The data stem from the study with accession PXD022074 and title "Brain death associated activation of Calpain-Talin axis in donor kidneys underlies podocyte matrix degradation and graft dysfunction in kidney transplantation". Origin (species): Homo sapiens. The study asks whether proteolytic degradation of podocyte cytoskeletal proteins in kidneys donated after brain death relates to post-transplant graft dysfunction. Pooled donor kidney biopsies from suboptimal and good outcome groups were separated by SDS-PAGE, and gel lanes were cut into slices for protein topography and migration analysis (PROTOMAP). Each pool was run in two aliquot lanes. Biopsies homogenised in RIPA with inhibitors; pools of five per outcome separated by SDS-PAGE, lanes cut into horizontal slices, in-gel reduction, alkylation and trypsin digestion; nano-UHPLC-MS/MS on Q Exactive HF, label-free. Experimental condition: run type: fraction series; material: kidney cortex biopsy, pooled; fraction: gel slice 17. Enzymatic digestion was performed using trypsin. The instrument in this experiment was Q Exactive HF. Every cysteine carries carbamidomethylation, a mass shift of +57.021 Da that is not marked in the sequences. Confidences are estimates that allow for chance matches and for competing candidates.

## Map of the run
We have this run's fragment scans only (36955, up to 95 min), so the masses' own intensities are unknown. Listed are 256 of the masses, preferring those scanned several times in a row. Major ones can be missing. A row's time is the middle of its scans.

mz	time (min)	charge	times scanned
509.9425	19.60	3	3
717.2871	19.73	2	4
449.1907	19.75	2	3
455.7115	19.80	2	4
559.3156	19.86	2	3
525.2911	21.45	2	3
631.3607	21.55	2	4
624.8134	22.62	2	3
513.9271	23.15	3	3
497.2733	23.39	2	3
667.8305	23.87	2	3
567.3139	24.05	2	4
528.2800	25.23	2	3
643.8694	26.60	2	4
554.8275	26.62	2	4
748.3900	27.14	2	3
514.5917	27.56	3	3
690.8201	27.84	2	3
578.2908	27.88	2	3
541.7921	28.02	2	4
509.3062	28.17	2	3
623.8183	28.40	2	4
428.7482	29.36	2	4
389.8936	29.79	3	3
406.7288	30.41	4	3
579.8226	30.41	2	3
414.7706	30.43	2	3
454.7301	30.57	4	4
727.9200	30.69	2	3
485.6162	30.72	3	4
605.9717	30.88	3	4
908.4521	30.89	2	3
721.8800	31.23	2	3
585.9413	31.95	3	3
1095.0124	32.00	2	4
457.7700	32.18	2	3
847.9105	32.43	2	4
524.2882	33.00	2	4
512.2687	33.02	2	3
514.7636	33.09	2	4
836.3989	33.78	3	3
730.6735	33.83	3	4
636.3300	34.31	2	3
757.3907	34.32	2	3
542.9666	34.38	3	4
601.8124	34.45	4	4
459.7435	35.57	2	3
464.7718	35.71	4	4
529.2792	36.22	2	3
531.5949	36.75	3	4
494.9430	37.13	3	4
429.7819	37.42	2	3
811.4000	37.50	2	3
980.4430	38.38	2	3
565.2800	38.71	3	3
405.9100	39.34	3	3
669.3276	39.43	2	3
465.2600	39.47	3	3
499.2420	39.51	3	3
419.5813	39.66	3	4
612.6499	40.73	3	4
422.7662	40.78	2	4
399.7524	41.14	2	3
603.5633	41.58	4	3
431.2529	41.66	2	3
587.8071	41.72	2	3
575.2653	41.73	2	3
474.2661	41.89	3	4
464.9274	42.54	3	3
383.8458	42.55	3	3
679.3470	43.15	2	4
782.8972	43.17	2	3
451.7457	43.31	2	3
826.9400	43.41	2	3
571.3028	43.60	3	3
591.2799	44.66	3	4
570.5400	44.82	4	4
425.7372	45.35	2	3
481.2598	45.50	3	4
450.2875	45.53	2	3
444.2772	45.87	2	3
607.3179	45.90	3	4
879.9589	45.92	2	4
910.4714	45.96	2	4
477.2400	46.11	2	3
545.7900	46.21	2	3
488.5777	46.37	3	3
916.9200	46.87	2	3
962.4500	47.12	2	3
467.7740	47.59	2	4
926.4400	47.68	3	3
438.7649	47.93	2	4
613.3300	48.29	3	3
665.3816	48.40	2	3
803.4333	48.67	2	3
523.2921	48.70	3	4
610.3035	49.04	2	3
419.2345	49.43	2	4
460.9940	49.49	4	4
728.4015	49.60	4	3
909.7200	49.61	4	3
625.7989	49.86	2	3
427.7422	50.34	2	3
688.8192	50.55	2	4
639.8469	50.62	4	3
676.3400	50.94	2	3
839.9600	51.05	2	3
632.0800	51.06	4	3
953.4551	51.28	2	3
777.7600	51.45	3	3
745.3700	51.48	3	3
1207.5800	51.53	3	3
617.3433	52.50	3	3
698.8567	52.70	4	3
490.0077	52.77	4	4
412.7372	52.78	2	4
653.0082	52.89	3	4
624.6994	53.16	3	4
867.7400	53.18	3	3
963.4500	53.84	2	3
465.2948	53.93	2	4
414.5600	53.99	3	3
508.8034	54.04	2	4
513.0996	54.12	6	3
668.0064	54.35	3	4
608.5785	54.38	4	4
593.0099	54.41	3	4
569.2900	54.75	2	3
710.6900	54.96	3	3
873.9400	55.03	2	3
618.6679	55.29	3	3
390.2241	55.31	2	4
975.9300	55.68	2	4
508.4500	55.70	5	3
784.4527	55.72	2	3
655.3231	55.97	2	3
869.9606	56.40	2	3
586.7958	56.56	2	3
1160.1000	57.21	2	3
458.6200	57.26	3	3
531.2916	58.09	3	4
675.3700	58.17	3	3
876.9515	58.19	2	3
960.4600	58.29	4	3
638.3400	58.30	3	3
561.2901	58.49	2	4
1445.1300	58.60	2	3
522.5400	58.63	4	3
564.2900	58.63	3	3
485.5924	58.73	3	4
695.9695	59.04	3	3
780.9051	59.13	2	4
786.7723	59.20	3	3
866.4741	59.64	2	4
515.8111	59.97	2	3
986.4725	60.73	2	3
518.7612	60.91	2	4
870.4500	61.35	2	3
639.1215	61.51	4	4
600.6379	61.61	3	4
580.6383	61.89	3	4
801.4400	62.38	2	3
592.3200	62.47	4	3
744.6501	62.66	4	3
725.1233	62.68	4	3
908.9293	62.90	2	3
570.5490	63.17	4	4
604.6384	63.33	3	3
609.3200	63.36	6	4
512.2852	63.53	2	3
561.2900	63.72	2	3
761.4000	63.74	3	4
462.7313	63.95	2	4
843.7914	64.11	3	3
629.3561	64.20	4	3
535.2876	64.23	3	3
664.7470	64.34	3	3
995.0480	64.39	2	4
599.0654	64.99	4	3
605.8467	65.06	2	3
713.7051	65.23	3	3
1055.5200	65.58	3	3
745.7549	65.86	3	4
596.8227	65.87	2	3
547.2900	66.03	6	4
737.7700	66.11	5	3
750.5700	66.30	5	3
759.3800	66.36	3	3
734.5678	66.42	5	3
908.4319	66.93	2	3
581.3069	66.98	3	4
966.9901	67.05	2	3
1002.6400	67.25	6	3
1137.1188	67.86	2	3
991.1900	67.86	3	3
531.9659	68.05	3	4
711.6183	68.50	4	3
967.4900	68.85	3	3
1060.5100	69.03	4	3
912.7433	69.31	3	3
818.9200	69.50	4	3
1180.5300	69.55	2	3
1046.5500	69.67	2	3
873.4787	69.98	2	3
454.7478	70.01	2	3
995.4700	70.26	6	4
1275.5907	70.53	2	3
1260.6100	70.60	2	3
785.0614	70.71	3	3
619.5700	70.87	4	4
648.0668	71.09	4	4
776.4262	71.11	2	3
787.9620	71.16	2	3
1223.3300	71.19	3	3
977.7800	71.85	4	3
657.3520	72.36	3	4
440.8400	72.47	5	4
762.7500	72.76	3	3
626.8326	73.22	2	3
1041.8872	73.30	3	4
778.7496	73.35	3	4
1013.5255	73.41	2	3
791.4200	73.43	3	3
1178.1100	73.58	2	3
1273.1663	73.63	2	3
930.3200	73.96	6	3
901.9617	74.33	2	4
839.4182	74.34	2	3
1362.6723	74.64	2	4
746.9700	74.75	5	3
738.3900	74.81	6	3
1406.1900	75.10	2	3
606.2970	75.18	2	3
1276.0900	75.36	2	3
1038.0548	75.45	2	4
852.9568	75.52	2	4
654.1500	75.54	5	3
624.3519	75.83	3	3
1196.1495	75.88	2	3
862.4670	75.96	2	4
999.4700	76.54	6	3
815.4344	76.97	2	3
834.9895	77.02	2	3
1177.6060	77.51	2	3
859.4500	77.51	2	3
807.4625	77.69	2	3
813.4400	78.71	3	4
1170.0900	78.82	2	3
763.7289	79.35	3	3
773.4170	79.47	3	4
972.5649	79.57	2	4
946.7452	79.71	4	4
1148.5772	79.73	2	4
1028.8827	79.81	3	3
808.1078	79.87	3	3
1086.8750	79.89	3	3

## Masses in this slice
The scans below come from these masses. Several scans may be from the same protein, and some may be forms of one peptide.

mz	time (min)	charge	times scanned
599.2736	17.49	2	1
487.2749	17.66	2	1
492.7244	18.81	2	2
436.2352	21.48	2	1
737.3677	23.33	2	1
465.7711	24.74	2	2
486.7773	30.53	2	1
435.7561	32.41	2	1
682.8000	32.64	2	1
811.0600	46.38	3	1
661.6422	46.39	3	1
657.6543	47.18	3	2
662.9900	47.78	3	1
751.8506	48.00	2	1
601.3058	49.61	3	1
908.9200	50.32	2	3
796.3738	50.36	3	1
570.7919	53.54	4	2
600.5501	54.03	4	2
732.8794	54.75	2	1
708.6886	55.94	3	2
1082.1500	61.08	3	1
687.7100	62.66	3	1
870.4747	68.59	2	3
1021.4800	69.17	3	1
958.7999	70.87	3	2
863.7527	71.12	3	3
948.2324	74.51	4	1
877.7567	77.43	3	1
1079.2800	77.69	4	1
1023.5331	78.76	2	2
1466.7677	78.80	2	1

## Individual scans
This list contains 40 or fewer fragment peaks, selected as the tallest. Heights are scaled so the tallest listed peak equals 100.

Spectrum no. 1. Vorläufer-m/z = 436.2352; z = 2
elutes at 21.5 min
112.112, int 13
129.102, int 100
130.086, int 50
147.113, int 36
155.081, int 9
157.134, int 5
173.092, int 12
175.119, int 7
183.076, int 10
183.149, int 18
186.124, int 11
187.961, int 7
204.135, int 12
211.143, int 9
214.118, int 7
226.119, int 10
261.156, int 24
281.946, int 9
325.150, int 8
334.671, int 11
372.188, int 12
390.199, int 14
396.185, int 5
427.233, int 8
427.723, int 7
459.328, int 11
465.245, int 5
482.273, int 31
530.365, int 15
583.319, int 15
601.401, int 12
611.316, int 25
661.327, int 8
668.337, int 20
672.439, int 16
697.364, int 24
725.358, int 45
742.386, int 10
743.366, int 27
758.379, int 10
Labelled peaks: a1+ = 112.112; y1-H2O+ = 129.102; y1-NH3+ = 130.086; y1+ = 147.113; a2+ = 183.149; y2-H2O+ = 186.124; y2+ = 204.135; b2+ = 211.143; y3+ = 261.156; b6++ = 334.671; y4-H2O+ = 372.188; y4+ = 390.199; p-H2O++ = 427.233; p-NH3++ = 427.723; b4-NH3+ = 465.245; b4+ = 482.273; a5+ = 583.319; b5+ = 611.316; y6+ = 661.327; b6+ = 668.337; a7+ = 697.364; b7+ = 725.358
Peptide call: (+26.02)-IARDEGGK
Assignment confidence: 0.80
Protein: ADP/ATP translocase 2 (SLC25A5, P05141), if the peptide is right

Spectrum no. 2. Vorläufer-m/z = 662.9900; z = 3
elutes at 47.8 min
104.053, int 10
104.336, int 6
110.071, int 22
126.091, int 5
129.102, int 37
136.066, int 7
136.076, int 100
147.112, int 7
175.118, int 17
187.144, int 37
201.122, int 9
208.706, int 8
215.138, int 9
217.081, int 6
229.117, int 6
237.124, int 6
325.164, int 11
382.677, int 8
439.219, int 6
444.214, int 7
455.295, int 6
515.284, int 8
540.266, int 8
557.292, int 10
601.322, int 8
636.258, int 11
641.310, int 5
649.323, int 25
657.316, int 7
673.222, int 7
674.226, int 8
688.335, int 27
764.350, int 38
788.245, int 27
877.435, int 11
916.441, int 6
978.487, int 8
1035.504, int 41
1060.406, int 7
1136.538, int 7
Labelled peaks: immonium M = 104.053; y1-H2O+ = 129.102; immonium Y = 136.076; y1+ = 147.112; int. TL-CO = 187.144; int. DI-CO = 201.122; int. TL = 215.138; int. TD = 217.081; int. DI = 229.117; y4++ = 325.164; y5++ = 382.677; y6++ = 439.219; b4+ = 444.214; b5-NH3+ = 540.266; b5+ = 557.292; y10-H2O++ = 641.310; y4+ = 649.323; p-NH3+++ = 657.316; b6+ = 688.335; y5+ = 764.350; y6+ = 877.435; y7+ = 978.487; y8+ = 1035.504; y9+ = 1136.538
Peptide call: (+42.01)-KGTDIMYTGTLDCWRK
Assignment confidence: 0.50
Protein: ADP/ATP translocase 2 (SLC25A5, P05141), if the peptide is right

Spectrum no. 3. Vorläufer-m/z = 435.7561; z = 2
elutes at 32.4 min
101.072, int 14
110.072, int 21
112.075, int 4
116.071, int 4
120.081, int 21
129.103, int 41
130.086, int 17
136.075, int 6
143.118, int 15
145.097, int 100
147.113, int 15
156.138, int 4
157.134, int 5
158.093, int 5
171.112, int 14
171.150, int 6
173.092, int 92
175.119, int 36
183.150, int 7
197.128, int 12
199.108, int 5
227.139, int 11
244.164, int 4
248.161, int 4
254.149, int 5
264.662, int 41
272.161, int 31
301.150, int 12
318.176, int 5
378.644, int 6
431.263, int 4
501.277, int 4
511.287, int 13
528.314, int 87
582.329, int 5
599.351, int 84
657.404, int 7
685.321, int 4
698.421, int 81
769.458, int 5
Labelled peaks: int. AV-CO = 143.118; a2+ = 145.097; y1-NH3+ = 158.093; int. AV = 171.112; b2+ = 173.092; y1+ = 175.119; a3+ = 244.164; b3-H2O+ = 254.149; y4++ = 264.662; b3+ = 272.161; y2-NH3+ = 301.150; y2+ = 318.176; y3+ = 431.263; y4-NH3+ = 511.287; y4+ = 528.314; y5-NH3+ = 582.329; y5+ = 599.351; y6+ = 698.421; y7+ = 769.458
Peptide call: TAVAPIE(+14.02)R
Assignment confidence: 0.90
Protein: ADP/ATP translocase 2 (SLC25A5, P05141) (or a close relative)

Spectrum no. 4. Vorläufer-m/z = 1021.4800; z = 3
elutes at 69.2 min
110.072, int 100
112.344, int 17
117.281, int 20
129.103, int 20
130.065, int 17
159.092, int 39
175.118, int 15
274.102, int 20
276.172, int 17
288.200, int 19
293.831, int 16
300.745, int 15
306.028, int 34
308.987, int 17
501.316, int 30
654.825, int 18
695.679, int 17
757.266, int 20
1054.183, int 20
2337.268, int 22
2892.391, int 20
Labelled peaks: immonium H = 110.072; y1+ = 175.118; b3+ = 274.102; y2+ = 288.200; y4+ = 501.316; b12++ = 654.825
Peptide call: SADVEKLADELHMPSLPEMM(+15.99)FGDNVLR isolated at M+2
Assignment confidence: 0.20
Not ruled out: SADVEKLADELHMPSLPEM(+15.99)MFGDNVLR isolated at M+2 (confidence 0.20); SADVEKLADELHM(+15.99)PSLPEMMFGDNVLR isolated at M+2 (confidence 0.15)
These differ only in where the modification sits.
Protein: TIP41-like protein (TIPRL, O75663), if the peptide is right

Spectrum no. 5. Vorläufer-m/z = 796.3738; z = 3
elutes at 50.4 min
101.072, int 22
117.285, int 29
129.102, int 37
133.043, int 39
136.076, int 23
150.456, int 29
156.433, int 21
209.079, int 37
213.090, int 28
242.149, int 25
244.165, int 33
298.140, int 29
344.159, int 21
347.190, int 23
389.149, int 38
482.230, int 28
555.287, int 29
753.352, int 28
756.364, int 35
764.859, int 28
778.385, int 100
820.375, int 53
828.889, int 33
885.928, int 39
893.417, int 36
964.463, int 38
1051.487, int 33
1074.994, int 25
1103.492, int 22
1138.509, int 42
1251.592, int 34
Labelled peaks: immonium Q = 101.072; immonium C(cam) = 133.043; immonium Y = 136.076; int. IQ = 242.149; b3+ = 389.149; y5+ = 555.287; y8+ = 756.364; y15++ = 764.859; y16-NH3++ = 820.375; y16++ = 828.889; y9+ = 893.417; y19++ = 964.463; y11+ = 1051.487; y12+ = 1138.509; y13+ = 1251.592
Peptide call: LDCASAIQNYLSGTHGGSPGPER
Assignment confidence: 0.90
Protein: UNC5C-like protein (UNC5CL, Q8IV45)

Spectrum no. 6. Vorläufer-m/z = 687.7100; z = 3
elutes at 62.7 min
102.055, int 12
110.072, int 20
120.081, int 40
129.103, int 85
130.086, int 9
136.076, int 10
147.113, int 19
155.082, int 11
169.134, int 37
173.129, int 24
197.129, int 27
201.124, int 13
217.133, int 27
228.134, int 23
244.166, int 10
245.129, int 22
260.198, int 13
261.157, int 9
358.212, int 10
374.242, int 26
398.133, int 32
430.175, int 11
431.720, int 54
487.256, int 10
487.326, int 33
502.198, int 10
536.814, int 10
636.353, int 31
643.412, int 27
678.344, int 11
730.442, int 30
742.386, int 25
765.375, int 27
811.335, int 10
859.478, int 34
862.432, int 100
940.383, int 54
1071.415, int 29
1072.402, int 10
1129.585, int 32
Labelled peaks: immonium E = 102.055; immonium F = 120.081; y1-H2O+ = 129.103; y1-NH3+ = 130.086; y1+ = 147.113; a2+ = 169.134; b2+ = 197.129; y2+ = 260.198; int. PFL = 358.212; y8++ = 431.720; int. PFLE = 487.256; int. PSGME = 502.198; y6+ = 678.344; y7+ = 765.375; y16++ = 859.478; y8+ = 862.432; y11+ = 1129.585
Peptide call: VPFLEFKAPGIPSGMETLK
Assignment confidence: 0.90
Protein: Sulfotransferase 1A1 (SULT1A1, P50225)

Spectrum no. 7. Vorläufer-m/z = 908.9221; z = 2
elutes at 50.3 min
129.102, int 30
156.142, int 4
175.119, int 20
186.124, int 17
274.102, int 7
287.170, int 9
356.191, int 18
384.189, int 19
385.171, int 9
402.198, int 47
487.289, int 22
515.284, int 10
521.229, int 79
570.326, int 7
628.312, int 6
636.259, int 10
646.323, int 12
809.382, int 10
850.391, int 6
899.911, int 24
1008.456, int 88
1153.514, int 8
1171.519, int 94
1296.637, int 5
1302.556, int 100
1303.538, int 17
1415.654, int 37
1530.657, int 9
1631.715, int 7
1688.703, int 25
Labelled peaks: y1+ = 175.119; b2+ = 186.124; int. GTD = 274.102; b3+ = 287.170; b4-H2O+ = 384.189; b4-NH3+ = 385.171; b4+ = 402.198; a5+ = 487.289; b5+ = 515.284; y3+ = 521.229; b6-H2O+ = 628.312; y4+ = 636.259; b6+ = 646.323; b7+ = 809.382; y6+ = 850.391; p-H2O++ = 899.911; y8+ = 1008.456; y9-H2O+ = 1153.514; y9+ = 1171.519; b12+ = 1296.637; y10+ = 1302.556; y11+ = 1415.654; y12+ = 1530.657; y13+ = 1631.715
Peptide call: KGTDIMYTGTLDCWR
Assignment confidence: 0.99
Protein: ADP/ATP translocase 2 (SLC25A5, P05141)

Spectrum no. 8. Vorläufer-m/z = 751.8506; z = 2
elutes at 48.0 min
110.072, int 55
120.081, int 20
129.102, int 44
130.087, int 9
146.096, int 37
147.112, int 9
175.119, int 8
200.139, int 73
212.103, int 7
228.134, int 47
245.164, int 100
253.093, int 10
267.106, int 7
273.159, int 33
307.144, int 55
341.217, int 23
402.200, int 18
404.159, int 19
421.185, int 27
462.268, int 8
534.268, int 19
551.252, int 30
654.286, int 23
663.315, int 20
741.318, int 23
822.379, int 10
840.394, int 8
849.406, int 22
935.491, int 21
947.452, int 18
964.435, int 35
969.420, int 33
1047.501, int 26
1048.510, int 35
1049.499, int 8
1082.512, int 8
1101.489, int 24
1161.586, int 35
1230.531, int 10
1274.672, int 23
Labelled peaks: immonium H = 110.072; immonium F = 120.081; y1-H2O+ = 129.102; y1-NH3+ = 130.087; y1+ = 147.112; int. LN-CO = 200.139; int. LN = 228.134; a2+ = 245.164; int. HD = 253.093; int. EH = 267.106; b2+ = 273.159; y2+ = 307.144; b3+ = 402.200; y3-NH3+ = 404.159; y3+ = 421.185; y4+ = 534.268; y9++ = 551.252; b5+ = 654.286; y5+ = 663.315; b6+ = 741.318; b7-H2O+ = 822.379; b7+ = 840.394; y7+ = 849.406; y8+ = 964.435; b8+ = 969.420; b9+ = 1082.512; y9+ = 1101.489; y10+ = 1230.531
Peptide call: (+26.02)-VFEHDSVELNCK
Assignment confidence: 0.85
Protein: S-formylglutathione hydrolase (ESD, P10768)

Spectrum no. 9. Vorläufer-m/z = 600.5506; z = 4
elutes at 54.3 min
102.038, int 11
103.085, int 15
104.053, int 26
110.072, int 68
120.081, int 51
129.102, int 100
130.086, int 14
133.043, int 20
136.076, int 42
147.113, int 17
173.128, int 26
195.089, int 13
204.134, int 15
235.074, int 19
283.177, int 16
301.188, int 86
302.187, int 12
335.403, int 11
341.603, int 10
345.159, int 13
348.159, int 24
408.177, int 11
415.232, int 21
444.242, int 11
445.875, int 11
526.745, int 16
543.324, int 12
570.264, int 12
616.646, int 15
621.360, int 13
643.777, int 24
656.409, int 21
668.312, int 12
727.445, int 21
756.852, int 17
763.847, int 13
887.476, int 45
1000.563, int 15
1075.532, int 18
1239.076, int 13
Labelled peaks: immonium M = 104.053; immonium H = 110.072; immonium F = 120.081; y1-H2O+ = 129.102; y1-NH3+ = 130.086; immonium C(cam) = 133.043; y1+ = 147.113; int. GH = 195.089; y2+ = 204.134; b2+ = 235.074; y3-H2O+ = 283.177; y3+ = 301.188; b6++ = 345.159; b3+ = 348.159; y4+ = 415.232; y8++ = 444.242; y5+ = 543.324; y18+++ = 616.646; y12++ = 621.360; b13++ = 643.777; y6+ = 656.409; y7+ = 727.445; b15++ = 756.852; y8+ = 887.476; y9+ = 1000.563
Peptide call: M(+15.99)SIFGHSMGGHGALICALKNPGK
Assignment confidence: 0.99
Protein: S-formylglutathione hydrolase (ESD, P10768)

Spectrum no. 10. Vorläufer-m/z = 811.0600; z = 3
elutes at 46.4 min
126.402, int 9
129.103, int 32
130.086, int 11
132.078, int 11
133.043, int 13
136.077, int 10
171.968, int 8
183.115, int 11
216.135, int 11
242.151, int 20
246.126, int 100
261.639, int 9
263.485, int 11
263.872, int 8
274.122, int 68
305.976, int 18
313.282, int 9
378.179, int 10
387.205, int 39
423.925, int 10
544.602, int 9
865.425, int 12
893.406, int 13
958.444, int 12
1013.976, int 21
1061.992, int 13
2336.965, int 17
Labelled peaks: y1-H2O+ = 129.103; y1-NH3+ = 130.086; a1+ = 133.043; immonium Y = 136.077; int. SK = 216.135; int. LQ = 242.151; a2+ = 246.126; b2+ = 274.122; y3+ = 378.179; b3+ = 387.205; y8+ = 865.425; y17-NH3++ = 893.406; y18++ = 958.444; y19-NH3++ = 1013.976
Peptide call: CLLQIQASSGESKYTGTLDCAK isolated at M+1
Assignment confidence: 0.60
Protein: Mitochondrial carnitine/acylcarnitine carrier protein (SLC25A20, O43772), if the peptide is right

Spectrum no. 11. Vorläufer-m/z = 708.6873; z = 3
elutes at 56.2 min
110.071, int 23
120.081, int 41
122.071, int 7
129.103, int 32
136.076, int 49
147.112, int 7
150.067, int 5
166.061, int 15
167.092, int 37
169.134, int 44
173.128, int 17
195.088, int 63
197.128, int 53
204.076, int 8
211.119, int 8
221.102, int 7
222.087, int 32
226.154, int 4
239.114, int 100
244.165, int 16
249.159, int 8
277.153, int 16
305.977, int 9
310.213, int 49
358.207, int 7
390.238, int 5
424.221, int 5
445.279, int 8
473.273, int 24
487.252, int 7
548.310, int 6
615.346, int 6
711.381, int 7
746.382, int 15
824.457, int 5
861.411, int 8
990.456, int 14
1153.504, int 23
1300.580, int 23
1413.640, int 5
Labelled peaks: immonium H = 110.071; immonium F = 120.081; y1-H2O+ = 129.103; immonium Y = 136.076; y1+ = 147.112; int. PV-CO = 169.134; int. PV = 197.128; a2+ = 211.119; b2-H2O+ = 221.102; y2-H2O+ = 226.154; b2+ = 239.114; y2+ = 244.165; int. LY-CO = 249.159; int. LY = 277.153; int. PVL = 310.213; y3+ = 358.207; int. LYL = 390.238; int. YLF = 424.221; int. PVLY = 473.273; y4+ = 487.252; b5+ = 548.310; y5+ = 615.346; b6+ = 711.381; y6+ = 746.382; b7+ = 824.457; y7+ = 861.411; y8+ = 990.456; y9+ = 1153.504; y10+ = 1300.580
Peptide call: THPVLYLFYEDMKENPK
Assignment confidence: 0.99
Protein: Sulfotransferase 1A1 (SULT1A1, P50225) (or a close relative)

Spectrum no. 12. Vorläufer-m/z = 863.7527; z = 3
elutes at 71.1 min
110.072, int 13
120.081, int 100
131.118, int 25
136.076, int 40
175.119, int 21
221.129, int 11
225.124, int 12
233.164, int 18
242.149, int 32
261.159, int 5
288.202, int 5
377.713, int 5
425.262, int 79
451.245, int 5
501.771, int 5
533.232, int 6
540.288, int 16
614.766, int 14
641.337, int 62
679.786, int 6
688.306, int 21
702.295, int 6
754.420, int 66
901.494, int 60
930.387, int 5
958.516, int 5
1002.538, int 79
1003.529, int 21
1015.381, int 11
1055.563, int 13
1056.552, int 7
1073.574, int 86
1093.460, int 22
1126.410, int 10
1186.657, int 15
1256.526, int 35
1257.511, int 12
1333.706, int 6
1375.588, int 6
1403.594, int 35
Labelled peaks: immonium H = 110.072; immonium F = 120.081; immonium Y = 136.076; y1+ = 175.119; b2-NH3+ = 225.124; int. FI-CO = 233.164; b2+ = 242.149; int. FI = 261.159; y2+ = 288.202; y6++ = 377.713; y3+ = 425.262; y7++ = 451.245; y8++ = 501.771; y4+ = 540.288; y5+ = 641.337; b11++ = 702.295; y6+ = 754.420; y7+ = 901.494; b8+ = 930.387; y8+ = 1002.538; y9-H2O+ = 1055.563; y9-NH3+ = 1056.552; y9+ = 1073.574; b9+ = 1093.460; y10+ = 1186.657; b10+ = 1256.526; a11+ = 1375.588; b11+ = 1403.594
Peptide call: LQEGYDHSYYFIATFITDHIR
Assignment confidence: 0.99
Protein: S-formylglutathione hydrolase (ESD, P10768)

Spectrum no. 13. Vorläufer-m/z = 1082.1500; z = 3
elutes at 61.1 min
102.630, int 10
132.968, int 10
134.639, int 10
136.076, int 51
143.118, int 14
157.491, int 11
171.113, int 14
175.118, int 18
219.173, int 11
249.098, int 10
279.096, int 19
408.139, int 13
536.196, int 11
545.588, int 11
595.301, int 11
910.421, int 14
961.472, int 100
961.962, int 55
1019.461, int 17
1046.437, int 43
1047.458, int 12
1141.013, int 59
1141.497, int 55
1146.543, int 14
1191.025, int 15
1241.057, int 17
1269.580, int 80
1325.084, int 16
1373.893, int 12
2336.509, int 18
Labelled peaks: immonium Y = 136.076; a2+ = 143.118; b2+ = 171.113; y1+ = 175.118; int. YD = 279.096; int. YDE = 408.139; int. YDEQ = 536.196; y4+ = 595.301; y6+ = 910.421; y15++ = 961.472; y18++ = 1141.013; y20++ = 1241.057; y21++ = 1269.580; b23++ = 1325.084
Peptide call: AVYDEQGTVDEDSPVLTQDRDWEAYWR isolated at M+1
Assignment confidence: 0.70
Not ruled out: AVYDEQ(+0.98)GTVDEDSPVLTQDRDWEAYWR (confidence 0.10)
Protein: DnaJ homolog subfamily C member 9 (DNAJC9, Q8WXX5)

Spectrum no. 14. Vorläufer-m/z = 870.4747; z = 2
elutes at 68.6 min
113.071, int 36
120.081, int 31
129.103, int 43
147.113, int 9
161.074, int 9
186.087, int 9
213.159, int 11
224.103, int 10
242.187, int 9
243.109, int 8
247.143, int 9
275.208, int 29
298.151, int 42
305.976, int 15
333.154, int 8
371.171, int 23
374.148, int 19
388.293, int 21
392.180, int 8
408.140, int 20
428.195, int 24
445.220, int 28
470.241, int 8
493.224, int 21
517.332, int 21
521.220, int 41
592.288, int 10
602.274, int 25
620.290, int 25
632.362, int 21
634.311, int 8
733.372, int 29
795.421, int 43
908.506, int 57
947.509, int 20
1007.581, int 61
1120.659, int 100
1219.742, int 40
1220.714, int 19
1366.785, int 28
Labelled peaks: immonium F = 120.081; y1-H2O+ = 129.103; y1+ = 147.113; a2+ = 161.074; int. GGA = 186.087; int. VL = 213.159; int. IK = 242.187; int. FV = 247.143; y2+ = 275.208; int. GGAF = 333.154; b5+ = 374.148; y3+ = 388.293; int. LYD = 392.180; int. YDE = 408.140; a6+ = 493.224; y4+ = 517.332; b6+ = 521.220; a7+ = 592.288; b7-H2O+ = 602.274; b7+ = 620.290; y5+ = 632.362; b8+ = 733.372; y6+ = 795.421; y7+ = 908.506; y8+ = 1007.581; y9+ = 1120.659; y10+ = 1219.742; y11+ = 1366.785
Peptide call: GMGGAFVLVLYDEIKK
Assignment confidence: 0.50
Not ruled out: GMGGAFVLVLYDELKK (confidence 0.50)
These differ only by I and L, which have the same mass.
Protein: ADP/ATP translocase 2 (SLC25A5, P05141) (or a close relative)

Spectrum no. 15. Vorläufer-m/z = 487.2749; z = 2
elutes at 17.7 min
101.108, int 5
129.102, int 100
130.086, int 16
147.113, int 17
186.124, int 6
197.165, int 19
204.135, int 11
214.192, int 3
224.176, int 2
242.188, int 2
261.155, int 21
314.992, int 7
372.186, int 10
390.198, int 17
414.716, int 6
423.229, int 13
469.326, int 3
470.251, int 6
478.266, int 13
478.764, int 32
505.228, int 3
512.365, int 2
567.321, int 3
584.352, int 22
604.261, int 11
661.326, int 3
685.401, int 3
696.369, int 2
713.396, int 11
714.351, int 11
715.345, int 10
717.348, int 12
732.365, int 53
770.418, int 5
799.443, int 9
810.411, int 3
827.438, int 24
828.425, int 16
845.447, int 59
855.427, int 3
Labelled peaks: a1+ = 101.108; y1-H2O+ = 129.102; y1-NH3+ = 130.086; y1+ = 147.113; y2-H2O+ = 186.124; y2+ = 204.135; a2+ = 214.192; b2-H2O+ = 224.176; b2+ = 242.188; y3+ = 261.155; y4-H2O+ = 372.186; y4+ = 390.198; y8-NH3++ = 414.716; y8++ = 423.229; b4+ = 469.326; p-H2O++ = 478.266; p-NH3++ = 478.764; y5+ = 505.228; b5-NH3+ = 567.321; b5+ = 584.352; y6+ = 661.326; a6+ = 685.401; b6-NH3+ = 696.369; b6+ = 713.396; y7-H2O+ = 714.351; y7-NH3+ = 715.345; y7+ = 732.365; b7+ = 770.418; a8+ = 799.443; b8-NH3+ = 810.411; b8+ = 827.438; y8-NH3+ = 828.425; y8+ = 845.447
Peptide call: KIARDEGGK
Assignment confidence: 0.99
Protein: ADP/ATP translocase 2 (SLC25A5, P05141)

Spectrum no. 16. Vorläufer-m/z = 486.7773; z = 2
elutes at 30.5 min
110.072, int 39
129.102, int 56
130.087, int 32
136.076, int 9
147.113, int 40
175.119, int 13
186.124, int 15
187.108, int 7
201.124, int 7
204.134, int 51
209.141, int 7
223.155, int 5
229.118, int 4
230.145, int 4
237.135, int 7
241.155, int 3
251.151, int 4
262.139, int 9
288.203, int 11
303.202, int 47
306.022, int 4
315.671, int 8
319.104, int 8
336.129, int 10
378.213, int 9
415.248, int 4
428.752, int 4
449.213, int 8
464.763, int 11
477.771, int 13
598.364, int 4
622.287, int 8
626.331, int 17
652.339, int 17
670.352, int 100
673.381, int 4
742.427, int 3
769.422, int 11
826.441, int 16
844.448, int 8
Labelled peaks: y1-H2O+ = 129.102; y1-NH3+ = 130.087; y1+ = 147.113; y2-H2O+ = 186.124; y2-NH3+ = 187.108; y2+ = 204.134; y3+ = 303.202; y8++ = 415.248; p-H2O++ = 477.771; b6-H2O+ = 652.339; b6+ = 670.352; y7+ = 673.381; b7+ = 769.422; b8+ = 826.441
Peptide call: (+42.01)-TRLAADVGK
Assignment confidence: 0.85
Protein: ADP/ATP translocase 2 (SLC25A5, P05141) (or a close relative)

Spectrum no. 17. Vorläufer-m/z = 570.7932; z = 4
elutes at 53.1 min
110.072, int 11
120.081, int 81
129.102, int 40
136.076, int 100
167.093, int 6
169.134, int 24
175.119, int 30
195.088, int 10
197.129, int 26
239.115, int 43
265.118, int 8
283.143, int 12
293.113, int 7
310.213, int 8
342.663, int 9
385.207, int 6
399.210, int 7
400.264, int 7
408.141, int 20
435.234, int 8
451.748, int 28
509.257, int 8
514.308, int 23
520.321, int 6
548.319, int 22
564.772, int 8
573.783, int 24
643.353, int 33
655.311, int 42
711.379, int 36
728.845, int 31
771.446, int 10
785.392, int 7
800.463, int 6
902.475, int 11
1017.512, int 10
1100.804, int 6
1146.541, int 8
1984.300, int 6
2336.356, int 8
Compared with scan 11, this peptide measures about 156.10 Da heavier. Shared peaks include scan 11's b2+, b5+ and b6+. Shifted by that mass: scan 11's y2+ to 400.264 (y3+ here), y3+ to 514.308 (y4+ here), y4+ to 643.353 (y5+ here), y5+ to 771.446 (y6+ here), y6+ to 902.475 (y7+ here).
Labelled peaks: immonium H = 110.072; immonium F = 120.081; immonium Y = 136.076; int. PV-CO = 169.134; y1+ = 175.119; int. PV = 197.129; b2+ = 239.115; int. YE-CO = 265.118; int. YE = 293.113; int. PVL = 310.213; y3+ = 400.264; int. YED = 408.141; b4+ = 435.234; y7++ = 451.748; y8++ = 509.257; y4+ = 514.308; a5+ = 520.321; b5+ = 548.319; y9-H2O++ = 564.772; y9++ = 573.783; y5+ = 643.353; y10++ = 655.311; b6+ = 711.379; y11++ = 728.845; y6+ = 771.446; y12++ = 785.392; y7+ = 902.475; y8+ = 1017.512; y9+ = 1146.541
Peptide call: THPVLYLFYEDMKENPKR
Assignment confidence: 0.99
Protein: Sulfotransferase 1A1 (SULT1A1, P50225) (or a close relative)

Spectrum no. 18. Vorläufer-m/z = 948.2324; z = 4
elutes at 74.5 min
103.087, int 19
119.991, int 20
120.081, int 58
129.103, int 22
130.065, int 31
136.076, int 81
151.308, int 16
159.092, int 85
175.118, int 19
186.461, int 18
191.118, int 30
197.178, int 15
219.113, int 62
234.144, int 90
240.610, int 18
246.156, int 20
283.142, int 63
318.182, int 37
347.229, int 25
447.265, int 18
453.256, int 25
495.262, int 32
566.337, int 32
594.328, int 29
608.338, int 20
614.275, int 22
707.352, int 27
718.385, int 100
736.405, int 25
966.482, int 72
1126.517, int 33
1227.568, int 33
Labelled peaks: immonium F = 120.081; y1-H2O+ = 129.103; immonium Y = 136.076; immonium W = 159.092; a2+ = 191.118; b2+ = 219.113; y2+ = 234.144; b3+ = 318.182; y3+ = 347.229; a5+ = 566.337; b5+ = 594.328; y5+ = 608.338; y10++ = 614.275; y6-H2O+ = 718.385; y6+ = 736.405; y8+ = 966.482; y9+ = 1126.517; y10+ = 1227.568
Peptide call: FAVYLPPKAETGKCPALYWLSGLTCTEQNFISK
Assignment confidence: 0.90
Protein: S-formylglutathione hydrolase (ESD, P10768)

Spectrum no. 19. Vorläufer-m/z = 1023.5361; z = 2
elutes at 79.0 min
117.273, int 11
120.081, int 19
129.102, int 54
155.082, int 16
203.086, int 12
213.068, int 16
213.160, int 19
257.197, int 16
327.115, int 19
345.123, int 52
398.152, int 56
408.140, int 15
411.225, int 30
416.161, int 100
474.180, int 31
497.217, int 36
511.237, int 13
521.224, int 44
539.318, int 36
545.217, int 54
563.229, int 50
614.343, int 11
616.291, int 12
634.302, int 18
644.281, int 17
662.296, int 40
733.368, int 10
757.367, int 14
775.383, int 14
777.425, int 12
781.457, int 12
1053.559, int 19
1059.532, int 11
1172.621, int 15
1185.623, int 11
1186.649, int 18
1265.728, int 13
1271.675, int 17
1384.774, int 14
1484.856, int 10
Labelled peaks: immonium F = 120.081; a2+ = 203.086; b2-H2O+ = 213.068; int. VL = 213.160; int. KK = 257.197; b4-H2O+ = 327.115; b4+ = 345.123; b5-H2O+ = 398.152; int. YDE = 408.140; y3+ = 411.225; b5+ = 416.161; int. LYDE = 521.224; y4+ = 539.318; b6-H2O+ = 545.217; b6+ = 563.229; a7+ = 634.302; b7-H2O+ = 644.281; b7+ = 662.296; b8-H2O+ = 757.367; b8+ = 775.383; y6+ = 781.457; y8+ = 1059.532; y9+ = 1172.621; y10+ = 1271.675; y11+ = 1384.774
Peptide call: (+26.02)-GM(+15.99)GGAFVLVLYDEIKKYT
Assignment confidence: 0.70
Protein: ADP/ATP translocase 2 (SLC25A5, P05141), if the peptide is right

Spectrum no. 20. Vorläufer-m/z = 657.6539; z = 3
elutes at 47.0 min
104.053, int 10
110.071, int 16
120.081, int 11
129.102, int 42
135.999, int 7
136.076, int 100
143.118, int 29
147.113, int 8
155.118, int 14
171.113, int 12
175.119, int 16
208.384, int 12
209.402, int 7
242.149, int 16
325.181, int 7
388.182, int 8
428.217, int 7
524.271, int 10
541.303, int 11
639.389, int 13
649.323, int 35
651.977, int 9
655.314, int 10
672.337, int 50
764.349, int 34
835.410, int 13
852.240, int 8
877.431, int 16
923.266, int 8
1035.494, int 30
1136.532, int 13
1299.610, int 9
Labelled peaks: immonium M = 104.053; y1-H2O+ = 129.102; immonium Y = 136.076; y1+ = 147.113; b1+ = 155.118; b4+ = 428.217; b5-NH3+ = 524.271; b5+ = 541.303; y4+ = 649.323; p-NH3+++ = 651.977; b6-NH3+ = 655.314; b6+ = 672.337; y5+ = 764.349; b7+ = 835.410; y6+ = 877.431; y8+ = 1035.494; y9+ = 1136.532; y10+ = 1299.610
Peptide call: (+26.02)-KGTDIMYTGTLDCWRK
Assignment confidence: 0.85
Protein: ADP/ATP translocase 2 (SLC25A5, P05141)

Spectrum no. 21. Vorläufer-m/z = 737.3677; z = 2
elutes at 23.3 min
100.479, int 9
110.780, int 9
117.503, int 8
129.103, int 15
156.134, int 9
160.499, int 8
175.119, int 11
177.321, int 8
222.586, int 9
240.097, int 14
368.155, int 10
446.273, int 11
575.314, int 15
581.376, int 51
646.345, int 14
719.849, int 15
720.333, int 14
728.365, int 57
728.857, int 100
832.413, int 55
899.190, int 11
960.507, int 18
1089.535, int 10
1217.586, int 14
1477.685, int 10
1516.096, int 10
Labelled peaks: y1+ = 175.119; b2-NH3+ = 240.097; b3-NH3+ = 368.155; y4+ = 446.273; y5+ = 575.314; y6+ = 646.345; p-H2O++ = 728.365; p-NH3++ = 728.857; y8+ = 832.413; y9+ = 960.507; y10+ = 1089.535
Peptide call: QQQEKGEAEALSR
Assignment confidence: 0.99
Protein: Partner of Y14 and mago (PYM1, Q9BRP8)

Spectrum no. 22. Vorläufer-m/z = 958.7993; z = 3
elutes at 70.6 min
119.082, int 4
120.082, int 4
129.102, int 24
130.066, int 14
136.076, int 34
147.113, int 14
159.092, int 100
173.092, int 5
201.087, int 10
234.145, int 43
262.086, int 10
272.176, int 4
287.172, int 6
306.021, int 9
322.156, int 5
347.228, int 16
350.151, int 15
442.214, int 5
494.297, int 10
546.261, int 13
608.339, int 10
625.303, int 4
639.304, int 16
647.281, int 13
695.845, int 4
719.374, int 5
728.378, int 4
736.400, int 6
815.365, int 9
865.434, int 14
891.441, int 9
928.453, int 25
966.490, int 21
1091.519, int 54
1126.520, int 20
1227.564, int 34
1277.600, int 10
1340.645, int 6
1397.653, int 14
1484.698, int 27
Relative to scan 18, the neutral mass is about 915.52 Da lighter. The peaks in common include scan 18's y2+, y3+, y5+, y6+, y8+, y9+ and y10+.
Labelled peaks: immonium F = 120.082; y1-H2O+ = 129.102; immonium Y = 136.076; y1+ = 147.113; immonium W = 159.092; a2+ = 173.092; b2+ = 201.087; y2+ = 234.145; int. TC = 262.086; int. TGK = 287.172; int. YW-CO = 322.156; y3+ = 347.228; int. YW = 350.151; int. CPAL = 442.214; y4+ = 494.297; b10++ = 546.261; y5+ = 608.339; b11++ = 639.304; b6+ = 647.281; b12++ = 695.845; y6-NH3+ = 719.374; y6+ = 736.400; b8+ = 815.365; y7+ = 865.434; b9+ = 928.453; y8+ = 966.490; b10+ = 1091.519; y9+ = 1126.520; y10+ = 1227.564; b11+ = 1277.600; y11+ = 1340.645; y12+ = 1397.653; y13+ = 1484.698
Peptide call: AETGKCPALYWLSGLTCTEQNFISK
Assignment confidence: 0.99
Protein: S-formylglutathione hydrolase (ESD, P10768)

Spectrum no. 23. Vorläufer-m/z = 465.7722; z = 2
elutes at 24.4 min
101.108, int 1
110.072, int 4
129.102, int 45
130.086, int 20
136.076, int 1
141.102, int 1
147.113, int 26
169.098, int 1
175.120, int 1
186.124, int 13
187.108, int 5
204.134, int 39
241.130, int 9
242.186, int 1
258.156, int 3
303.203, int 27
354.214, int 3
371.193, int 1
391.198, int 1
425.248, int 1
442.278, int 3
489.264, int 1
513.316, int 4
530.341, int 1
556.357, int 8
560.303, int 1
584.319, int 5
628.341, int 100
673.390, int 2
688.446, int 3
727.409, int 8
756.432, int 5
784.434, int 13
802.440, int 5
Against scan 16, the neutral mass is about 42.01 Da lighter. The peaks in common include that scan's y1+, y2+, y3+ and y7+. Shifted by that mass: that scan's b6+ to 628.341, b7+ to 727.409, b8+ to 784.434.
Labelled peaks: immonium K = 101.108; y1-H2O+ = 129.102; y1-NH3+ = 130.086; y1+ = 147.113; y2-H2O+ = 186.124; y2-NH3+ = 187.108; y2+ = 204.134; b2-NH3+ = 241.130; b2+ = 258.156; y3+ = 303.203; b3-NH3+ = 354.214; int. LAAD = 371.193; b4-NH3+ = 425.248; b4+ = 442.278; y5+ = 489.264; b5+ = 513.316; y6+ = 560.303; b6+ = 628.341; y7+ = 673.390; b7+ = 727.409; a8+ = 756.432; b8+ = 784.434
Peptide call: TRLAADVGK
Assignment confidence: 0.99
Protein: ADP/ATP translocase 2 (SLC25A5, P05141) (or a close relative)

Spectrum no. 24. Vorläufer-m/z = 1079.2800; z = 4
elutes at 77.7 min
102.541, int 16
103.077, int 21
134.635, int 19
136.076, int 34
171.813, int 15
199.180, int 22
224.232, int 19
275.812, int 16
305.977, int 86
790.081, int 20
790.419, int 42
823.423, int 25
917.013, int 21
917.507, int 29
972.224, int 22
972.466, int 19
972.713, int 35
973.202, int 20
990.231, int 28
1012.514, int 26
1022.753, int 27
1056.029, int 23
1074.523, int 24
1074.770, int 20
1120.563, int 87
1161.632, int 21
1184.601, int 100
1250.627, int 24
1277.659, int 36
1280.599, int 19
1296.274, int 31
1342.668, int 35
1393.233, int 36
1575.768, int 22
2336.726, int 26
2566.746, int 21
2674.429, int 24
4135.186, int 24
Labelled peaks: immonium Y = 136.076; a2+ = 199.180; y19+++ = 790.081; y19+++ 13C = 790.419; y15++ = 917.013; y15++ 13C = 917.507; y17++ = 1056.029; p-NH3++++ = 1074.523; p-NH3++++ 13C = 1074.770; y18++ = 1120.563; y9+ = 1161.632; y19++ = 1184.601; y21++ = 1277.659
Peptide call: LLEAHEEQNVDSYTESVKEYDSISRLDQWLTTMLLR isolated at M+2
Assignment confidence: 0.30
Not ruled out: LLEAHEEQN(+0.98)VDSYTESVKEYDSISRLDQWLTTMLLR isolated at M+1 (confidence 0.25); LLEAHEEQ(+0.98)NVDSYTESVKEYDSISRLDQWLTTMLLR isolated at M+1 (confidence 0.05)
The extra dalton could be deamidation or an isotope peak.
Protein: Alpha-soluble NSF attachment protein (NAPA, P54920), if the peptide is right

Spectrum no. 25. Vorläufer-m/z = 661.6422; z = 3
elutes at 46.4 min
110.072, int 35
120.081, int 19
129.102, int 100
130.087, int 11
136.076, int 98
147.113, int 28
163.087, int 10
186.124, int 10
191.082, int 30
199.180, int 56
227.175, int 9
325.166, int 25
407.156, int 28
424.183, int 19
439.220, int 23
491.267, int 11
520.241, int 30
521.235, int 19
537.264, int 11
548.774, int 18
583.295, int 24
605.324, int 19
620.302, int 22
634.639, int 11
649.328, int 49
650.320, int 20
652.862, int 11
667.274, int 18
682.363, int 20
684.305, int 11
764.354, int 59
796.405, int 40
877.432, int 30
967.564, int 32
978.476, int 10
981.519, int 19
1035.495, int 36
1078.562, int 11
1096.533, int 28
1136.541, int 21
Against scan 20, this peptide measures about 11.96 Da heavier. The peaks in common include that scan's y1+, y4+, y5+, y6+, y8+ and y9+. Moved by the same mass: that scan's b6+ to 684.305.
Labelled peaks: y1-H2O+ = 129.102; y1-NH3+ = 130.087; immonium Y = 136.076; y1+ = 147.113; b2+ = 186.124; y4++ = 325.166; b4-NH3+ = 407.156; b4+ = 424.183; y6++ = 439.220; b5-NH3+ = 520.241; b5+ = 537.264; b6-CH4SO+ = 620.302; y4+ = 649.328; y10++ = 650.320; b6-NH3+ = 667.274; b6+ = 684.305; y5+ = 764.354; y6+ = 877.432; y7+ = 978.476; y8+ = 1035.495; y9+ = 1136.541
Peptide call: KGTDIM(+15.99)YTGTLDCWRK with a sodium ion in place of a proton (+21.982 Da); the site is not settled
Assignment confidence: 0.90
Protein: ADP/ATP translocase 2 (SLC25A5, P05141)

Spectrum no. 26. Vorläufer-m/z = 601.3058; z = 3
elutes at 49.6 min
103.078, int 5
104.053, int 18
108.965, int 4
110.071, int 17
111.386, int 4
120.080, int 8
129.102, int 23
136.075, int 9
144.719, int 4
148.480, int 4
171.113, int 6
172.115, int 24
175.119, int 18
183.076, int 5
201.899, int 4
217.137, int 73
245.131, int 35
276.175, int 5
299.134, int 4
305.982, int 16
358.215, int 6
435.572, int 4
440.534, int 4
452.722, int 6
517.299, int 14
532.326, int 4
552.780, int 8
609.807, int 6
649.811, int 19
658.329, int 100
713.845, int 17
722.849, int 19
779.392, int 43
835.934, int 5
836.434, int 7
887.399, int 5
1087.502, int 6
Labelled peaks: immonium M = 104.053; y1+ = 175.119; a2+ = 217.137; b2+ = 245.131; int. PNS = 299.134; b3+ = 358.215; y7++ = 452.722; y3+ = 517.299; y9++ = 552.780; y10++ = 609.807; y11-NH3++ = 649.811; y11++ = 658.329; y12-H2O++ = 713.845; y12++ = 722.849; y13++ = 779.392; y14++ = 835.934; y14++ 13C = 836.434
Peptide call: MLLEPNSITGNDWRR
Assignment confidence: 0.99
Protein: UNC5C-like protein (UNC5CL, Q8IV45)

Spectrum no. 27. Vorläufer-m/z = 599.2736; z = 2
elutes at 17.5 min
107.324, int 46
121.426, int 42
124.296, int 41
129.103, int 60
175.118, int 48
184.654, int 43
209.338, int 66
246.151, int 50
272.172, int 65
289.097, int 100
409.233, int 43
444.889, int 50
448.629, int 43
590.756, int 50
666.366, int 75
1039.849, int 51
Labelled peaks: y1+ = 175.118; y2+ = 272.172; b3+ = 289.097; y3+ = 409.233; p-NH3++ = 590.756; y5+ = 666.366
Peptide call: CGAQDKEHPR
Assignment confidence: 0.99
Protein: Methylthioribulose-1-phosphate dehydratase (APIP, Q96GX9)

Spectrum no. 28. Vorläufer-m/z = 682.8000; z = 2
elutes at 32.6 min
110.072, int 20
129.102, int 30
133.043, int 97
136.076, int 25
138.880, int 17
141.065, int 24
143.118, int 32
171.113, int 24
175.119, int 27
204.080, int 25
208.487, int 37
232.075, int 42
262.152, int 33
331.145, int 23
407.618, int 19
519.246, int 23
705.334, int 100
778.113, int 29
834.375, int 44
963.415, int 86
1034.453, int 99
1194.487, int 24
Labelled peaks: immonium C(cam) = 133.043; a2+ = 143.118; b2+ = 171.113; y1+ = 175.119; int. AC-CO = 204.080; int. AC = 232.075; y2+ = 262.152; b3+ = 331.145; y4+ = 519.246; y5+ = 705.334; y6+ = 834.375; y7+ = 963.415; y8+ = 1034.453; y9+ = 1194.487
Peptide call: VACAEEWQESR
Assignment confidence: 0.99
Protein: TIP41-like protein (TIPRL, O75663)

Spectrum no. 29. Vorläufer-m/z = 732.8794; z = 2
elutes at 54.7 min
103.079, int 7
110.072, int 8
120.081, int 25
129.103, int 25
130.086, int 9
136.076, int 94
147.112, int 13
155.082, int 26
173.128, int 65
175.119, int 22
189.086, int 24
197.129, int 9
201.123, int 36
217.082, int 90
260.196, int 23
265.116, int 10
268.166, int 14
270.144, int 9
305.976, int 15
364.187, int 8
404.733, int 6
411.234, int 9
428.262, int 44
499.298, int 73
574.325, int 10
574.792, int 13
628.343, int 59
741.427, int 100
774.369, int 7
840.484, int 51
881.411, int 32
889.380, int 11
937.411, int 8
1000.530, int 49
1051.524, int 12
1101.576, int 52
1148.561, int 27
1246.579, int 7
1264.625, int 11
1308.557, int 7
Labelled peaks: immonium Y = 136.076; a2+ = 173.128; y1+ = 175.119; int. PV = 197.129; b2+ = 201.123; int. YT = 265.116; int. APV = 268.166; b3+ = 364.187; y4-NH3+ = 411.234; y4+ = 428.262; y5+ = 499.298; y6+ = 628.343; y7+ = 741.427; y9+ = 1000.530; y10+ = 1101.576; y11+ = 1264.625
Peptide call: SLYTCVLEAPVGR
Assignment confidence: 0.99
Protein: UNC5C-like protein (UNC5CL, Q8IV45)

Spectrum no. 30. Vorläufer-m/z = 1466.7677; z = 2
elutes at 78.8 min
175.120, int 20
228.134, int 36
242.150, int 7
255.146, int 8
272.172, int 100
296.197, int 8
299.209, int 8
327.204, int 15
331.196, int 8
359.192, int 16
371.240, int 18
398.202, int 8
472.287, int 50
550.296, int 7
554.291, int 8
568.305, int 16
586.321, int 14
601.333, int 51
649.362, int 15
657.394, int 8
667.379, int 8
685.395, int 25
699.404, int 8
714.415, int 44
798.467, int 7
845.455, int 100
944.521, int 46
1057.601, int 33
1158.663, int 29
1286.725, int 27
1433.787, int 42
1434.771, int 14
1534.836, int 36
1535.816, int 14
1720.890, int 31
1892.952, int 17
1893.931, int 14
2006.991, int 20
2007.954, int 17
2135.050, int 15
Labelled peaks: y1+ = 175.120; b3+ = 228.134; int. IQ = 242.150; y2-NH3+ = 255.146; y2+ = 272.172; a4+ = 299.209; b4+ = 327.204; int. STGL = 359.192; y3+ = 371.240; y4+ = 472.287; b7-H2O+ = 554.291; y5+ = 601.333; a8+ = 657.394; b8-H2O+ = 667.379; b8+ = 685.395; y6+ = 714.415; b9+ = 798.467; y7+ = 845.455; y8+ = 944.521; y9+ = 1057.601; y10+ = 1158.663; y11+ = 1286.725; y12+ = 1433.787; y13+ = 1534.836; y14+ = 1720.890; y16+ = 1892.952; y17+ = 2006.991; y18+ = 2135.050
Peptide call: AGVVSTGLIQNGDWTFQTLVMLETVPR
Assignment confidence: 0.99
Protein: HLA class II histocompatibility antigen, DR beta 5 chain (HLA-DRB5, Q30154) (or a close relative)

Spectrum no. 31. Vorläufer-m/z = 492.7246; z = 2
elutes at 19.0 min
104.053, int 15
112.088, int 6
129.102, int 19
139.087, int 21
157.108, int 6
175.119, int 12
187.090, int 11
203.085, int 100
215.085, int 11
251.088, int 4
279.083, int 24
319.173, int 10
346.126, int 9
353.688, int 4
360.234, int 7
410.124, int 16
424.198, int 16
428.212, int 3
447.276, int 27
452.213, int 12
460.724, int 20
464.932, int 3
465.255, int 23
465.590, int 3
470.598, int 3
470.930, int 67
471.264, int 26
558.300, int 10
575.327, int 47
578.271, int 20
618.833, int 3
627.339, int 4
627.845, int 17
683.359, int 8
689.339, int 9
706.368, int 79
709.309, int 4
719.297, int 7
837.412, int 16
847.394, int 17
Labelled peaks: immonium M = 104.053; immonium R-NH3 = 112.088; y1-H2O+ = 129.102; b2-CH4SO+ = 215.085; a2+ = 251.088; b2+ = 279.083; b3-CH4SO+ = 346.126; y6++ = 353.688; y3+ = 360.234; b3+ = 410.124; p-CH4SO++ = 460.724; y5-NH3+ = 558.300; y5+ = 575.327; y6-NH3+ = 689.339; y6+ = 706.368; y7+ = 837.412
Peptide call: M(+15.99)MMQSGRK
Assignment confidence: 0.95
Protein: ADP/ATP translocase 2 (SLC25A5, P05141) (or a close relative)

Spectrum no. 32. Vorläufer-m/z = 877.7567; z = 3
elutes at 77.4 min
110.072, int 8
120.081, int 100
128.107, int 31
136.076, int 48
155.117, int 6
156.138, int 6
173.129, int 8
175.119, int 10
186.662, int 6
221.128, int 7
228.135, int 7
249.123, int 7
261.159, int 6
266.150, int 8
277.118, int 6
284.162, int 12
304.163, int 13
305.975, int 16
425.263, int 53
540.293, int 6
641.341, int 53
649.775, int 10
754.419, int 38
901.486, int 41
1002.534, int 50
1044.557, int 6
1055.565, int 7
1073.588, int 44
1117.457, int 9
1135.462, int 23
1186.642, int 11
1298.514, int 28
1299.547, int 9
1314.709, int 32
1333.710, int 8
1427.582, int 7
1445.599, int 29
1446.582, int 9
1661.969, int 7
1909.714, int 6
Relative to scan 12, the neutral mass is about 42.01 Da heavier. The peaks in common include scan 12's y3+, y4+, y5+, y6+, y7+, y8+, y9+ and y10+. Shifted by that mass: that scan's b2+ to 284.162, b9+ to 1135.462, b10+ to 1298.514, b11+ to 1445.599.
Labelled peaks: immonium H = 110.072; immonium F = 120.081; a1+ = 128.107; immonium Y = 136.076; y1+ = 175.119; int. TF-CO = 221.128; int. TF = 249.123; int. FI = 261.159; b2-H2O+ = 266.150; b2+ = 284.162; y3+ = 425.263; y4+ = 540.293; y5+ = 641.341; b10++ = 649.775; y6+ = 754.419; y7+ = 901.486; y8+ = 1002.534; y9-H2O+ = 1055.565; y9+ = 1073.588; b9-H2O+ = 1117.457; b9+ = 1135.462; y10+ = 1186.642; b10+ = 1298.514; y11+ = 1333.710; b11-H2O+ = 1427.582; b11+ = 1445.599
Peptide call: (+42.01)-LQEGYDHSYYFIATFITDHIR
Assignment confidence: 0.80
Protein: S-formylglutathione hydrolase (ESD, P10768), if the peptide is right

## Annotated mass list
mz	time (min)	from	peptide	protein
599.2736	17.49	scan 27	CGAQDKEHPR	APIP
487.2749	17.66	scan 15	KIARDEGGK	SLC25A5
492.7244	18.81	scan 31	M(+15.99)MMQSGRK	SLC25A5 (or a close relative)
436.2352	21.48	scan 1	(+26.02)-IARDEGGK (uncertain)	SLC25A5, if the peptide is right
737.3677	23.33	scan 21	QQQEKGEAEALSR	PYM1
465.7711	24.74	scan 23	TRLAADVGK	SLC25A5 (or a close relative)
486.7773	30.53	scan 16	(+42.01)-TRLAADVGK	SLC25A5 (or a close relative)
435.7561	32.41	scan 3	TAVAPIE(+14.02)R	SLC25A5 (or a close relative)
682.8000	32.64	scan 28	VACAEEWQESR	TIPRL
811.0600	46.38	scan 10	CLLQIQASSGESKYTGTLDCAK isolated at M+1 (uncertain)	SLC25A20, if the peptide is right
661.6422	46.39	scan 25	KGTDIM(+15.99)YTGTLDCWRK plus a sodium ion in place of a proton (+21.982 Da), site not determined	SLC25A5
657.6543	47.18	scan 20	(+26.02)-KGTDIMYTGTLDCWRK	SLC25A5
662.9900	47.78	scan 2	(+42.01)-KGTDIMYTGTLDCWRK (only a guess)	SLC25A5, if the peptide is right
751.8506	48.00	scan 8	(+26.02)-VFEHDSVELNCK	ESD
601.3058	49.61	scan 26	MLLEPNSITGNDWRR	UNC5CL
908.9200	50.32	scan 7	KGTDIMYTGTLDCWR	SLC25A5
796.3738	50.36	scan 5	LDCASAIQNYLSGTHGGSPGPER	UNC5CL
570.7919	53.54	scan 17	THPVLYLFYEDMKENPKR	SULT1A1 (or a close relative)
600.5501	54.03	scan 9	M(+15.99)SIFGHSMGGHGALICALKNPGK	ESD
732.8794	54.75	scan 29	SLYTCVLEAPVGR	UNC5CL
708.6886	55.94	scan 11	THPVLYLFYEDMKENPK	SULT1A1 (or a close relative)
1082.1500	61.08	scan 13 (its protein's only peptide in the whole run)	AVYDEQGTVDEDSPVLTQDRDWEAYWR isolated at M+1 (modification uncertain)	DNAJC9 (rests on one peptide)
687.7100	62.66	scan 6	VPFLEFKAPGIPSGMETLK	SULT1A1
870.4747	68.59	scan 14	GMGGAFVLVLYDEIKK (I or L uncertain)	SLC25A5 (or a close relative)
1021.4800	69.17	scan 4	SADVEKLADELHMPSLPEMM(+15.99)FGDNVLR isolated at M+2 (only a guess)	TIPRL, if the peptide is right
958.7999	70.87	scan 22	AETGKCPALYWLSGLTCTEQNFISK	ESD
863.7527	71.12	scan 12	LQEGYDHSYYFIATFITDHIR	ESD
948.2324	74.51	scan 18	FAVYLPPKAETGKCPALYWLSGLTCTEQNFISK	ESD
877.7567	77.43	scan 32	(+42.01)-LQEGYDHSYYFIATFITDHIR (uncertain)	ESD, if the peptide is right
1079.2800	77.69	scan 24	LLEAHEEQNVDSYTESVKEYDSISRLDQWLTTMLLR isolated at M+2 (only a guess)	NAPA, if the peptide is right
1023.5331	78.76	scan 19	(+26.02)-GM(+15.99)GGAFVLVLYDEIKKYT (uncertain)	SLC25A5, if the peptide is right
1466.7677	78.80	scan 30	AGVVSTGLIQNGDWTFQTLVMLETVPR	HLA-DRB5 (or a close relative)

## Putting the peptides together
- Scans 3, 7, 14, 15, 16, 20, 23, 25 and 31: 7 peptides of ADP/ATP translocase 2 (SLC25A5, P05141). These scans cover residues 24-31, 139-147, 238-268 and 281-296 of its 298 residues. 4 of the peptides could also come from a close relative. Scans 1, 2 and 19 may belong here too.
- Scans 5, 26 and 29: 3 peptides of UNC5C-like protein (UNC5CL, Q8IV45). These scans cover residues 229-241, 418-432 and 481-503 of its 518 residues.
- Scans 6, 11 and 17: 3 peptides of Sulfotransferase 1A1 (SULT1A1, P50225). These scans cover residues 79-97 and 185-202 of its 295 residues. 2 of the peptides could also come from a close relative.
- Scans 8, 9, 12, 18 and 22: 5 peptides of S-formylglutathione hydrolase (ESD, P10768). These scans cover residues 18-29, 32-64, 143-165 and 254-274 of its 282 residues. Scan 32 may belong here too.